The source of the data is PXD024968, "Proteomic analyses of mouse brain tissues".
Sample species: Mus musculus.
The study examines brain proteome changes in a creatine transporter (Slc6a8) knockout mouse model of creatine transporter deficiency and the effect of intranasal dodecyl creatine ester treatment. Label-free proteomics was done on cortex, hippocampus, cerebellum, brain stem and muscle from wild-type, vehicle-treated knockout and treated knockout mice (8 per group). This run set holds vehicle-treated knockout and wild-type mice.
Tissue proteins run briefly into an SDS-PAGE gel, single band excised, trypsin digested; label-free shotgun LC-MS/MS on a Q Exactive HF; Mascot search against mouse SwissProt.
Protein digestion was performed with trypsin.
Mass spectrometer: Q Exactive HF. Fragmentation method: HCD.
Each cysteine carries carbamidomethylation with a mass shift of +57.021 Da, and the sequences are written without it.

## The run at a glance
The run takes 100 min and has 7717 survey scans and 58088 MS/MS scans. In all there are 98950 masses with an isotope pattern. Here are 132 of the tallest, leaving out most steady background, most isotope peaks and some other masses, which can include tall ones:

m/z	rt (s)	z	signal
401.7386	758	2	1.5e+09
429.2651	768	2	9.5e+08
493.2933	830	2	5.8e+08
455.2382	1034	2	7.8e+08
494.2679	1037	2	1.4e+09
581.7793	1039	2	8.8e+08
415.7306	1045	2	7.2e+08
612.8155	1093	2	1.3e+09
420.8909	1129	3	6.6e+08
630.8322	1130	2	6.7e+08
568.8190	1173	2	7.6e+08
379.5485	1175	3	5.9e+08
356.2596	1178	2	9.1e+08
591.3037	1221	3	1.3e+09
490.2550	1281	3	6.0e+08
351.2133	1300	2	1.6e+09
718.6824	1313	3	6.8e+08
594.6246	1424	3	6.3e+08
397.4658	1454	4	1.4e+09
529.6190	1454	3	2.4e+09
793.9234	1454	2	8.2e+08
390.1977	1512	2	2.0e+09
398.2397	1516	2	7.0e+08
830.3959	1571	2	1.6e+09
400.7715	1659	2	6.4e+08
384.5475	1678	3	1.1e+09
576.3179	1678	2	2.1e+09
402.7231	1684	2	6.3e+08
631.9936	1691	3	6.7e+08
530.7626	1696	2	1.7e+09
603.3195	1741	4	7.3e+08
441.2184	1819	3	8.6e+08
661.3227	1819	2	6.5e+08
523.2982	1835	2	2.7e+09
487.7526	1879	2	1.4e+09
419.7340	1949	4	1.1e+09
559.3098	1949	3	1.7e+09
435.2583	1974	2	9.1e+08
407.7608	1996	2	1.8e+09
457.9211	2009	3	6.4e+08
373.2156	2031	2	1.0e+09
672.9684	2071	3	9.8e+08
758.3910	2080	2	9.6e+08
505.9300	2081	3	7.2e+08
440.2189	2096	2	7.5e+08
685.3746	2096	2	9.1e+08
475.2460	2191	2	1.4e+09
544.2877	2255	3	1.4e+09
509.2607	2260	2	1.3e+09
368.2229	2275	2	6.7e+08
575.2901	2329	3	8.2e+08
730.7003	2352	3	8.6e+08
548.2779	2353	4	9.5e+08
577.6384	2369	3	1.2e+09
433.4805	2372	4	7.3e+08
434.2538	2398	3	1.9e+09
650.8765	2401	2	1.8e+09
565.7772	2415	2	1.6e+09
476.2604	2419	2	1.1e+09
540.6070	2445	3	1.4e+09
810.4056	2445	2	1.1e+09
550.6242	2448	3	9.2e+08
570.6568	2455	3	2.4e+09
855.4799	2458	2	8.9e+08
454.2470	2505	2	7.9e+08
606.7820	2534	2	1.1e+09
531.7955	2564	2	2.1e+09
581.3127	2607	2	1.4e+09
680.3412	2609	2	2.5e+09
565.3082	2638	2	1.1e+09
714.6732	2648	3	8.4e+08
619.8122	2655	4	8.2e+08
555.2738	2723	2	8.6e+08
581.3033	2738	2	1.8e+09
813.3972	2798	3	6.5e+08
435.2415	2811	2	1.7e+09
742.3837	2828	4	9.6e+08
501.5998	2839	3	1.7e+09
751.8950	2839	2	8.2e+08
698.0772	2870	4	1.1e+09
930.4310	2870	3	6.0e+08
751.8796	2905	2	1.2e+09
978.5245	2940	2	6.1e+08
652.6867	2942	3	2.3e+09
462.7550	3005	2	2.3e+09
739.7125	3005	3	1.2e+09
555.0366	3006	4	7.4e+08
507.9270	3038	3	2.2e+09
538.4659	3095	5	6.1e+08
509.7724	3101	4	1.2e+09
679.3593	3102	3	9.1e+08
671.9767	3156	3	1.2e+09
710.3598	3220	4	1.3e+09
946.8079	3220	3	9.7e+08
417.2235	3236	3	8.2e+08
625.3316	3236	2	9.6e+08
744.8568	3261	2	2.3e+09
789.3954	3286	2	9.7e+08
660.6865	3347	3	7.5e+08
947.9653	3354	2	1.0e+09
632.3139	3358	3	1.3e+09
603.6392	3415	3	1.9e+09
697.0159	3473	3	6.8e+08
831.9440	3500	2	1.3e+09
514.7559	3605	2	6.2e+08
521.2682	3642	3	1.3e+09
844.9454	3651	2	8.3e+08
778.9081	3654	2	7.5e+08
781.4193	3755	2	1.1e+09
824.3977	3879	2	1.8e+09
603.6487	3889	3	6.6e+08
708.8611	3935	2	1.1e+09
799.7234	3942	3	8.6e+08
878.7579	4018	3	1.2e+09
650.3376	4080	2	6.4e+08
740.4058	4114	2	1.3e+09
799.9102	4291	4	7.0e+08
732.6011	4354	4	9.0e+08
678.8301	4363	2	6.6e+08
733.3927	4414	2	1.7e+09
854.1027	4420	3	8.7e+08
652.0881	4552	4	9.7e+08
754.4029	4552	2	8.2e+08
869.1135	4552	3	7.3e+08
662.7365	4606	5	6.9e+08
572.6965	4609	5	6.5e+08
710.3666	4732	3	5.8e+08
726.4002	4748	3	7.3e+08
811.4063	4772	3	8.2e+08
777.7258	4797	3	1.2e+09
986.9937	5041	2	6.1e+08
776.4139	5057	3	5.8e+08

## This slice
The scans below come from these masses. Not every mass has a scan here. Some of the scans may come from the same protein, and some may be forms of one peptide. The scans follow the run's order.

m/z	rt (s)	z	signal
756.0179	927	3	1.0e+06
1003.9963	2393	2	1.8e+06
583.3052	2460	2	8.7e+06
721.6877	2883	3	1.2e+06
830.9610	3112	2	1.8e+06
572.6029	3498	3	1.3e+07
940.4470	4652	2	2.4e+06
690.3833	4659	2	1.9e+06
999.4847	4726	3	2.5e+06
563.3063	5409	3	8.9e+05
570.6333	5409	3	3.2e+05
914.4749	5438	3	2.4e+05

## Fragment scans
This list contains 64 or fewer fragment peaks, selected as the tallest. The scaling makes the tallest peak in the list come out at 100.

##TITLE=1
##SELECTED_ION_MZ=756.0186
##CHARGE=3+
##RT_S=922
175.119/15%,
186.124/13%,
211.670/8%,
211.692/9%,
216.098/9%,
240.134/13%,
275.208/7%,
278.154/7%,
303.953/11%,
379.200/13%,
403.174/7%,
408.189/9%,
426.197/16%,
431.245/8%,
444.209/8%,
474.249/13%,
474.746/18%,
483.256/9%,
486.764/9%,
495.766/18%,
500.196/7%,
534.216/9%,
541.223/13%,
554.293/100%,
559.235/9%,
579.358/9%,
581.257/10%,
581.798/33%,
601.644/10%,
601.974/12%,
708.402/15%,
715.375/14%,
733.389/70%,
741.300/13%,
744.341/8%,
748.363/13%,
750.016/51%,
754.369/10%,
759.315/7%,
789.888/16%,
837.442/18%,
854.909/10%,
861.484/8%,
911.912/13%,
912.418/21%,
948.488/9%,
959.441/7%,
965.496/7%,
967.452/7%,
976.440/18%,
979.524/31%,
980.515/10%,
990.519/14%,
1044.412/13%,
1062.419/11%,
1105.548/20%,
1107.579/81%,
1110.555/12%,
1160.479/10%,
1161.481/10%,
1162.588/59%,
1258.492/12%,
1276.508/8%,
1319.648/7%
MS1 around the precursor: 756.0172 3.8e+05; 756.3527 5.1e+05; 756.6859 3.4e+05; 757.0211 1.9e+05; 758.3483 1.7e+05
Assignment: EGKEDEASTDVDEKPKETMK
Posterior probability: 99%
Assignments: 186.124: int(GK), 278.154: y2, 379.200: y3, 426.197: b4-H2O, 431.245: y7++, 444.209: b4, 486.764: y8-H2O++, 495.766: y8++, 541.223: b5-H2O, 559.235: b5, 715.375: y6-H2O, 733.389: y6, 741.300: b7-H2O, 750.016: p-H2O+++, 754.369: y13++, 759.315: b7, 789.888: y14++, 861.484: y7, 911.912: y16++, 912.418: y16++ 13C, 976.440: y17++, 990.519: y8, 1044.412: b10-H2O, 1062.419: b10, 1105.548: y9, 1161.481: b11, 1258.492: b12-H2O, 1276.508: b12, 1319.648: y11
Likely co-fragmented peptide: CNKMPVKDTTYR, charge 2, m/z 756.87; its peaks: 175.119: y1, 403.174: b3, 534.216: b4, 979.524: y8, 1110.555: y9

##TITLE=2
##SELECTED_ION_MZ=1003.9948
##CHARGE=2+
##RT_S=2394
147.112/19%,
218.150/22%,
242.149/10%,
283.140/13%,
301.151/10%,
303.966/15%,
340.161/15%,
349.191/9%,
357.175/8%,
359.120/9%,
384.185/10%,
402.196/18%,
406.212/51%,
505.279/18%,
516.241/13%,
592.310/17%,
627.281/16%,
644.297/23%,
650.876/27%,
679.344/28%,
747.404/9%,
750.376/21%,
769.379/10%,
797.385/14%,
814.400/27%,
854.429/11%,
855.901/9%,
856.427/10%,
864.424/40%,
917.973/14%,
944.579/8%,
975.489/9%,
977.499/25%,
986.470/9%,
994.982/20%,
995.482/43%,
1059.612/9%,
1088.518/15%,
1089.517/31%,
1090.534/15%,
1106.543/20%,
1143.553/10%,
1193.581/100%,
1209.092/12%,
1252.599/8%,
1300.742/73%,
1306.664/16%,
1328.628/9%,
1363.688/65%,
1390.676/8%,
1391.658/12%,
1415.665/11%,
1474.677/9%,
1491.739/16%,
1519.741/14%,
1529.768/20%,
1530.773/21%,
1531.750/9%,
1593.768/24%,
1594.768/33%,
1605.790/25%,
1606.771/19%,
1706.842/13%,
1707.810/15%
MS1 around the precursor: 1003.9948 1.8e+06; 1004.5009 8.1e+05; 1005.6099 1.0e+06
Assignment: GDKTNQGISELNASSVGMAK
Posterior probability: 99%
Assignments: 147.112: y1, 218.150: y2, 283.140: b3-H2O, 301.151: b3, 349.191: y3, 357.175: int(ELN), 384.185: b4-H2O, 402.196: b4, 406.212: y4, 505.279: y5, 516.241: b5, 592.310: y6, 627.281: b6-NH3, 644.297: b6, 679.344: y7, 750.376: y8, 797.385: b8-NH3, 814.400: b8, 864.424: y9, 917.973: y18++, 975.489: y19++, 977.499: y10, 994.982: p-H2O++, 995.482: p-NH3++, 1089.517: y11-NH3, 1106.543: y11, 1143.553: b11, 1193.581: y12, 1306.664: y13, 1328.628: b13, 1363.688: y14, 1415.665: b14, 1491.739: y15, 1605.790: y16, 1706.842: y17

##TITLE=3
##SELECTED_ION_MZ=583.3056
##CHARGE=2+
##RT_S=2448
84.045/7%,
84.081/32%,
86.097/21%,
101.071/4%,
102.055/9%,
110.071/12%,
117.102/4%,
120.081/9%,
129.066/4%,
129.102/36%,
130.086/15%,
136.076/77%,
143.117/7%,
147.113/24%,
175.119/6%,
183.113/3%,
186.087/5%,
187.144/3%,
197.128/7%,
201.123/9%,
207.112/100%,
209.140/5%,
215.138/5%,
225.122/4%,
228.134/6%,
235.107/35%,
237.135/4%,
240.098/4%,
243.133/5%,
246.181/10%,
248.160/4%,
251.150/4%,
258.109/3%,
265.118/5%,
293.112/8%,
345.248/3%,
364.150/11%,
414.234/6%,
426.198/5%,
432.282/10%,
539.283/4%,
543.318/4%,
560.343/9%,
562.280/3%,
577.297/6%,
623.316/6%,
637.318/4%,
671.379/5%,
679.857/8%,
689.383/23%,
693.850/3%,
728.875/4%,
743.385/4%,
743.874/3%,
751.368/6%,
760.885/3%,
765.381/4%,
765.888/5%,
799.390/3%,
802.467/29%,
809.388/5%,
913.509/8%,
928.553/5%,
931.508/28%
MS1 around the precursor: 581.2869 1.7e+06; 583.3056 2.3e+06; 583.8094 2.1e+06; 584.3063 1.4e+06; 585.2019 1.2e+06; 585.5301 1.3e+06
Assignment: AYELEQSVVK
Posterior probability: 99%
Assignments: 84.045: imm(E-H2O), 84.081: imm(K-NH3), 86.097: imm(L/I), 101.071: imm(Q), 102.055: imm(E), 129.102: y1-H2O, 130.086: y1-NH3, 136.076: imm(Y), 147.113: y1, 207.112: a2, 215.138: int(EL-CO), 225.122: int(EL-H2O), 235.107: b2, 240.098: int(EQ-H2O), 243.133: int(EL), 246.181: y2, 258.109: int(EQ), 265.118: int(YE-CO), 293.112: int(YE), 345.248: y3, 364.150: b3, 414.234: int(QSVV), 432.282: y4, 543.318: y5-NH3, 560.343: y5, 689.383: y6, 802.467: y7, 931.508: y8

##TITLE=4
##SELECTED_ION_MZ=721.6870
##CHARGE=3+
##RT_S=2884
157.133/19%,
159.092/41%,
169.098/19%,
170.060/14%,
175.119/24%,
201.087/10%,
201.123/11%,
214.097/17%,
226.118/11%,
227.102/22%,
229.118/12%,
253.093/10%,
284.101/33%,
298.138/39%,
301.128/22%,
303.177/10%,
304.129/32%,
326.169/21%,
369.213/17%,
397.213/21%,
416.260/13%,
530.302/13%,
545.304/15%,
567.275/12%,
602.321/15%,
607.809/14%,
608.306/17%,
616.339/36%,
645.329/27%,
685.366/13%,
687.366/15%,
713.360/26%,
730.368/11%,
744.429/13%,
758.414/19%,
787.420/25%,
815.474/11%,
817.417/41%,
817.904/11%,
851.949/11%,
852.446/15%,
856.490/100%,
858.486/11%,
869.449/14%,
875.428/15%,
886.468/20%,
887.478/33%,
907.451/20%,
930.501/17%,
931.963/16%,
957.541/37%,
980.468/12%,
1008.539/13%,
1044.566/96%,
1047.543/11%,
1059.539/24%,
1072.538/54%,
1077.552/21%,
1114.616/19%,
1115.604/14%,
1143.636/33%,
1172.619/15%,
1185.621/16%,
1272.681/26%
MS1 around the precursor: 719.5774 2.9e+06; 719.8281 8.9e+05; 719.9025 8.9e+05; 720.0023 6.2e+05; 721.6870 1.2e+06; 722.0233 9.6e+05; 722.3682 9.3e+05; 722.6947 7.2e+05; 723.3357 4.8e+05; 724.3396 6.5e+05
Assignment: WNIDSSCKLELSQNQNVK
Posterior probability: 90%
Assignments: 159.092: imm(W), 284.101: b2-NH3, 301.128: b2, 602.321: y5, 713.360: y6-NH3, 817.417: y7, 817.904: y14++, 875.428: y15++, 930.501: y8, 931.963: y16++, 980.468: y17-NH3++, 1059.539: y9, 1172.619: y10

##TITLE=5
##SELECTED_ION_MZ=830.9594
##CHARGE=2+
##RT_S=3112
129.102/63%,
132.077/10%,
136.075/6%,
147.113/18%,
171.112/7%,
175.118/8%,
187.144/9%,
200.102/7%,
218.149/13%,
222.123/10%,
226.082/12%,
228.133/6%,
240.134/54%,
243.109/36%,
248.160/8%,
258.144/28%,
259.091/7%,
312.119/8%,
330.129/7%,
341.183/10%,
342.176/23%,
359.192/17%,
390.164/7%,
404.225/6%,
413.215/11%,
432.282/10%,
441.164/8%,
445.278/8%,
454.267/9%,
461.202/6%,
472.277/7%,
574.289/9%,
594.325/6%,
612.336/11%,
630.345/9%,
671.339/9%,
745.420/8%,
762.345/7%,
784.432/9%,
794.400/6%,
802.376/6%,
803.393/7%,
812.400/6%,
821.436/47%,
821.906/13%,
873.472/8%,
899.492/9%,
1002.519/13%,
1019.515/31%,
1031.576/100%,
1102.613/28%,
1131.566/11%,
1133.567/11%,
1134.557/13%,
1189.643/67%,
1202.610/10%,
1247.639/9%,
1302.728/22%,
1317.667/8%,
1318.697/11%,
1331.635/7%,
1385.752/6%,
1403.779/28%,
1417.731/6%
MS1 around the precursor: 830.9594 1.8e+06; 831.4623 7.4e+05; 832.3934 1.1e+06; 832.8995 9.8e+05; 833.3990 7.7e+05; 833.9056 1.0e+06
Assignment: EKTISAPLPYEALTK
Posterior probability: 99%
Assignments: 129.102: y1-H2O, 136.075: imm(Y), 147.113: y1, 240.134: b2-H2O, 248.160: y2, 258.144: b2, 341.183: b3-H2O, 359.192: b3, 390.164: int(PYE), 432.282: y4, 454.267: b4-H2O, 461.202: int(PYEA), 472.277: b4, 574.289: int(PYEAL), 612.336: b6-H2O, 630.345: b6, 671.339: int(PLPYEA), 821.436: y7, 1031.576: y9, 1102.613: y10, 1189.643: y11, 1302.728: y12, 1403.779: y13

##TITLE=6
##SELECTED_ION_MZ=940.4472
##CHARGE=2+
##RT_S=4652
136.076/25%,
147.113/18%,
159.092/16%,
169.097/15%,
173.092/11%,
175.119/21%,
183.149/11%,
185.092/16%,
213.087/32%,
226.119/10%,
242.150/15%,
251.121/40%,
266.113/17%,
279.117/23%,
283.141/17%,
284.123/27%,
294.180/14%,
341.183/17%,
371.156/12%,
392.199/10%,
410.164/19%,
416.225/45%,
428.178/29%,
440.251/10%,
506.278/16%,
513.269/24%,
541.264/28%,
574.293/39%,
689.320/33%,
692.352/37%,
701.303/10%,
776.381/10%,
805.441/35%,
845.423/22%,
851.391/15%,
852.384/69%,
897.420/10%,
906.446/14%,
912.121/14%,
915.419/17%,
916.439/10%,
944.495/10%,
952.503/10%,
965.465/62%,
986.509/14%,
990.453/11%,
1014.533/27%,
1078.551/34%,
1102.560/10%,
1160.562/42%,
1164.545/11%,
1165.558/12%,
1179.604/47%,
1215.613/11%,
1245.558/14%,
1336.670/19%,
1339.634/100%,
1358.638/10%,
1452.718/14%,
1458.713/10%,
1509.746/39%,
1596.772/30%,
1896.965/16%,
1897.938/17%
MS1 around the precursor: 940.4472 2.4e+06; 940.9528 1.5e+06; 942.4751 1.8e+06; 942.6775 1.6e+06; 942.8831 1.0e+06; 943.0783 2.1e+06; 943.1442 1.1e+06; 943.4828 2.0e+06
Assignment: DPASGICTLLYDSAPSGR
Posterior probability: 99%
Assignments: 136.076: imm(Y), 169.097: int(PA), 175.119: y1, 185.092: a2, 213.087: b2, 266.113: b3-H2O, 284.123: b3, 371.156: b4, 410.164: b5-H2O, 416.225: y4, 428.178: b5, 513.269: a6, 541.264: b6, 574.293: y6, 689.320: y7, 701.303: b7, 852.384: y8, 897.420: b9-H2O, 915.419: b9, 965.465: y9, 1078.551: y10, 1179.604: y11, 1339.634: y12, 1452.718: y13, 1509.746: y14, 1596.772: y15

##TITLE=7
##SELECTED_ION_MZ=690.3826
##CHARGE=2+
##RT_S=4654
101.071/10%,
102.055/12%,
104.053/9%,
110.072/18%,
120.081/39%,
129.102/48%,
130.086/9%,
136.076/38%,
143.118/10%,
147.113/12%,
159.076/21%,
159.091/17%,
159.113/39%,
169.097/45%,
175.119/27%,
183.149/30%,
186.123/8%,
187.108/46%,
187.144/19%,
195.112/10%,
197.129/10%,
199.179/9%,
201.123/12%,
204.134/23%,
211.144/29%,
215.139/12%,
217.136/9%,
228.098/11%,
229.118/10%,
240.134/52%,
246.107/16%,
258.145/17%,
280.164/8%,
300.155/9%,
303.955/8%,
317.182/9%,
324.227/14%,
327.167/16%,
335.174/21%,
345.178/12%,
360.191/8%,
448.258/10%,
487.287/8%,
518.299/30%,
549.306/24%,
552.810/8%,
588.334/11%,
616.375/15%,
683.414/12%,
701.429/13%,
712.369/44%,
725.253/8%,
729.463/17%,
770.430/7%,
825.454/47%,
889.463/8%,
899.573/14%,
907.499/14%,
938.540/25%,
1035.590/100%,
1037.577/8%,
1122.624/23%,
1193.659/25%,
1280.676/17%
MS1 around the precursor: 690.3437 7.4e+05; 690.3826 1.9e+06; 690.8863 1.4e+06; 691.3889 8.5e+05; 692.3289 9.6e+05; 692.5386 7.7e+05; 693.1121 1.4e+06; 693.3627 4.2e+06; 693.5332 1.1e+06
Assignment: VSASPLLYTLMGK
Posterior probability: 99%
Assignments: 104.053: imm(M), 129.102: y1-H2O, 130.086: y1-NH3, 136.076: imm(Y), 147.113: y1, 159.076: int(SA), 159.113: a2, 169.097: b2-H2O, 183.149: int(PL-CO), 186.123: y2-H2O, 187.108: b2, 187.144: int(TL-CO), 197.129: int(TL-H2O), 204.134: y2, 211.144: int(PL), 215.139: int(TL), 228.098: int(SAS-H2O), 240.134: b3-H2O, 246.107: int(SAS), 258.145: b3, 317.182: a4, 324.227: int(PLL), 327.167: b4-H2O, 335.174: y3, 345.178: b4, 448.258: y4, 518.299: y9++, 549.306: y5, 552.810: y10-H2O++, 712.369: y6, 825.454: y7, 938.540: y8, 1035.590: y9, 1122.624: y10, 1193.659: y11

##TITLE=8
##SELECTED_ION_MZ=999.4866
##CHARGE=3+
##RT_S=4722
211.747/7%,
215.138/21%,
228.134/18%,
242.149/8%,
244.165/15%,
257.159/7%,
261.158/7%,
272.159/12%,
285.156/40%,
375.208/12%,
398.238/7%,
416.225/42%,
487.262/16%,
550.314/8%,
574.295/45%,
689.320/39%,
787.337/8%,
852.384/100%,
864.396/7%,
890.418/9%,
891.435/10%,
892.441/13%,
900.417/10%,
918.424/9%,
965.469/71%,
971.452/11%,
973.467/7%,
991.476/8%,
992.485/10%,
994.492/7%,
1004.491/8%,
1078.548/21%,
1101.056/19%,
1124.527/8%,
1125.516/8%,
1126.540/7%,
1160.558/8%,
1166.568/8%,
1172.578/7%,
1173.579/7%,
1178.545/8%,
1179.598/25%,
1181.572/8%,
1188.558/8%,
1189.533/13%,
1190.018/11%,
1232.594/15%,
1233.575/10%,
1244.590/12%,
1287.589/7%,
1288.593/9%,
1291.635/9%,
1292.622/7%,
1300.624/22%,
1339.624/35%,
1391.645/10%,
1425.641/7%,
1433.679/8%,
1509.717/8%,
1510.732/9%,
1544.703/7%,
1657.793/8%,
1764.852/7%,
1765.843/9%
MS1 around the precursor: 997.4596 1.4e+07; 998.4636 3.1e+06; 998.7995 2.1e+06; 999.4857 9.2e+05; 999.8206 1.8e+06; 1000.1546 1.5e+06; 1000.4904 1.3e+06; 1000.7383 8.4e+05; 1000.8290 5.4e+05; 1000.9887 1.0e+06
Compared with scan 6, this peptide measures about 1116.56 Da heavier. Recurring here: scan 6's y6, y7, y8, y9, y10, y11, y12 and y14. Moved by the same mass: scan 6's b5 to 1544.703 (b16 here), b6 to 1657.793 (b17 here).
Assignment: TLGADDTMLAKDPASGICTLLYDSAPSGR
Posterior probability: 99%
Assignments: 215.138: b2, 242.149: int(LGA), 244.165: a3, 272.159: b3, 416.225: y4, 487.262: y5, 574.295: y6, 689.320: y7, 787.337: b8-H2O, 852.384: y8, 900.417: b9-H2O, 918.424: b9, 965.469: y9, 971.452: b10-H2O, 1004.491: y19++, 1078.548: y10, 1179.598: y11, 1232.594: b12, 1339.624: y12, 1391.645: y27++, 1509.717: y14, 1510.732: y14 13C, 1544.703: b16, 1657.793: b17, 1764.852: y17, 1765.843: y17 13C

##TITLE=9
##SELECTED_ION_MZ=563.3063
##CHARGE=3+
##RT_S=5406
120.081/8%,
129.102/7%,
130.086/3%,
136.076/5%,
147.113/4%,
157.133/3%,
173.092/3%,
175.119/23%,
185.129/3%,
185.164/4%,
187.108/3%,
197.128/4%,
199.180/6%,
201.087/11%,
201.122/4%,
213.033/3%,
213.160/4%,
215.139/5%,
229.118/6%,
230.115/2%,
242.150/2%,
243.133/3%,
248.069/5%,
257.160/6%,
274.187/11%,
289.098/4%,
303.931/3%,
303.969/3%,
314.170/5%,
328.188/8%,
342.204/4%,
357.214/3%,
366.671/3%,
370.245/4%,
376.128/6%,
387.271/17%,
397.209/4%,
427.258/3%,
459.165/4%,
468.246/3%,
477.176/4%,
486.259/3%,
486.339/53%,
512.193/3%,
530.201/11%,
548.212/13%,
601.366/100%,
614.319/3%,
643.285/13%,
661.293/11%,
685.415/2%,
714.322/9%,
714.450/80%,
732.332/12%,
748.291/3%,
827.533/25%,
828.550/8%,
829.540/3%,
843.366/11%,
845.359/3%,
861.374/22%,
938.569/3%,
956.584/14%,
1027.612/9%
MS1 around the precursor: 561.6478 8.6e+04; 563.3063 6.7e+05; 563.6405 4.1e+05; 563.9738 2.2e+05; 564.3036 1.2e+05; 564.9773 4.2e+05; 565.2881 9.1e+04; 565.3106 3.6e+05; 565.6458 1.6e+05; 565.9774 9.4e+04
Assignment: SCQTALAEILDVLVR
Posterior probability: 99%
Assignments: 157.133: int(AL-CO), 173.092: int(TA), 175.119: y1, 185.129: int(AL), 185.164: int(VL-CO), 201.087: int(AE), 201.122: int(LD-CO), 213.160: int(VL), 215.139: int(EI-CO), 229.118: int(LD), 230.115: int(QT), 243.133: int(EI), 248.069: b2, 257.160: y2-NH3, 274.187: y2, 289.098: int(CQ), 314.170: int(LAE), 328.188: int(LDV), 342.204: int(ILD), 357.214: int(TALA), 370.245: y3-NH3, 376.128: b3, 387.271: y3, 459.165: b4-H2O, 477.176: b4, 486.339: y4, 530.201: b5-H2O, 548.212: b5, 601.366: y5, 643.285: b6-H2O, 661.293: b6, 714.322: b7-H2O, 714.450: y6, 732.332: b7, 827.533: y7, 843.366: b8-H2O, 861.374: b8, 938.569: y8-H2O, 956.584: y8, 1027.612: y9

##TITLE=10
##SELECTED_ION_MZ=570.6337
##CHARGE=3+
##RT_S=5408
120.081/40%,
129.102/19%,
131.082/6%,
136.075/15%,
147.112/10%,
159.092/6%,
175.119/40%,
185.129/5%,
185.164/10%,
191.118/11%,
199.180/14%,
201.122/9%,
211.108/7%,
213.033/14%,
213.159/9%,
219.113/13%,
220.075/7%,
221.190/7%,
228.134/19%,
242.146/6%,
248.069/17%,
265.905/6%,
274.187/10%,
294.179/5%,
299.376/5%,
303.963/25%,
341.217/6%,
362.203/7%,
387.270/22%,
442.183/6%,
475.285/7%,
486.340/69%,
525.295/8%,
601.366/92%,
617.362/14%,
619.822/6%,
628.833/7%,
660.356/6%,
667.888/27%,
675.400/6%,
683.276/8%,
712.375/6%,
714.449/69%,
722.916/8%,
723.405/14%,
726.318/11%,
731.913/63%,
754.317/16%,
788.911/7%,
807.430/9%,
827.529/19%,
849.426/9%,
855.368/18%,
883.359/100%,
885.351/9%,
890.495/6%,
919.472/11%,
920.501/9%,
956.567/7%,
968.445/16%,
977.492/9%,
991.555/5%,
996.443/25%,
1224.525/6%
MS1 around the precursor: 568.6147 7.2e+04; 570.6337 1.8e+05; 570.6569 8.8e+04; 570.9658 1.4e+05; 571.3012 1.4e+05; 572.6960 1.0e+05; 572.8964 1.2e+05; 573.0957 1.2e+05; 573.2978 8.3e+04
Assignment: no confident match

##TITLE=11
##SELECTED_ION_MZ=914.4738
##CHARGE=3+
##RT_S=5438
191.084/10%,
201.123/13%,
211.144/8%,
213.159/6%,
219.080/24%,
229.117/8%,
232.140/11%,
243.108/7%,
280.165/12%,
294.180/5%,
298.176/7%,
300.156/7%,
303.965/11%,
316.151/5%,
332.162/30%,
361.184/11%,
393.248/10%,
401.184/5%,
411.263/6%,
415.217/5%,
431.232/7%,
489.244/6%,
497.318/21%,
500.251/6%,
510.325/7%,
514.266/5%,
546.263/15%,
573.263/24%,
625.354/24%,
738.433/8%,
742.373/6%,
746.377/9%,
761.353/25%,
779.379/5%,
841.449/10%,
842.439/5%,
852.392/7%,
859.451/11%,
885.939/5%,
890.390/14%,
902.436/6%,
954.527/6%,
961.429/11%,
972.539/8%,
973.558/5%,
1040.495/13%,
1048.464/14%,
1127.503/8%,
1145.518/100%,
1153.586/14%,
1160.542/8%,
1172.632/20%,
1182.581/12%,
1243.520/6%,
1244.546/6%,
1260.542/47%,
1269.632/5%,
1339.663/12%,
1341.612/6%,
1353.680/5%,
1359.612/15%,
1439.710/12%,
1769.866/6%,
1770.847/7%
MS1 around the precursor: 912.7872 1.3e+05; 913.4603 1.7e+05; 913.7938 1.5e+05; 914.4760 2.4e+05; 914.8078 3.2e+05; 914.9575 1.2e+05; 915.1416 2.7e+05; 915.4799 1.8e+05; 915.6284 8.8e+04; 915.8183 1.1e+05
Assignment: SMIVSLDILPLSLVDPSAESQGQEGR
Posterior probability: 99%
Assignments: 191.084: a2, 201.123: int(SL), 211.144: int(LP), 213.159: int(IV), 219.080: b2, 229.117: int(LD), 232.140: y2, 280.165: int(PLS-H2O), 298.176: int(PLS), 316.151: int(SLD), 332.162: b3, 361.184: y3, 415.217: int(VSLD), 431.232: b4, 489.244: y4, 500.251: b5-H2O, 510.325: int(PLSLV), 546.263: y5, 573.263: y11++, 625.354: int(PLSLVD), 746.377: b7, 761.353: y7, 841.449: b8-H2O, 859.451: b8, 890.390: y8, 954.527: b9-H2O, 961.429: y9, 972.539: b9, 1048.464: y10, 1127.503: y11-H2O, 1145.518: y11, 1243.520: y12-NH3, 1260.542: y12, 1341.612: y13-H2O, 1359.612: y13, 1769.866: y17

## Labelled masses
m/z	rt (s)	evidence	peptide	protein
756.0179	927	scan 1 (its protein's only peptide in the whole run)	EGKEDEASTDVDEKPKETMK	Slc16a1 (rests on one peptide)
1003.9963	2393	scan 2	GDKTNQGISELNASSVGMAK	Phka1
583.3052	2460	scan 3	AYELEQSVVK	Phka1
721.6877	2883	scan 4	WNIDSSCKLELSQNQNVK	Tfrc
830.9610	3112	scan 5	EKTISAPLPYEALTK	Phka1
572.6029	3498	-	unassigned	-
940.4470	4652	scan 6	DPASGICTLLYDSAPSGR	Phka1
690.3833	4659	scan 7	VSASPLLYTLMGK	Tfrc
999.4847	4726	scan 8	TLGADDTMLAKDPASGICTLLYDSAPSGR	Phka1
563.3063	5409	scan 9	SCQTALAEILDVLVR	Iars2
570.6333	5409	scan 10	unassigned	-
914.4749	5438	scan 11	SMIVSLDILPLSLVDPSAESQGQEGR	Ttn (or a close relative)

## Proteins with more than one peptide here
- Scans 2, 3, 5, 6 and 8: 5 peptides of Phosphorylase b kinase regulatory subunit alpha, skeletal muscle isoform (Phka1, P18826). These scans cover residues 74-83, 187-206, 865-879 and 1186-1214 of its 1241 residues.
- Scans 4 and 7: 2 peptides of Transferrin receptor protein 1 (Tfrc, Q62351). These scans cover residues 359-376 and 499-511 of its 763 residues.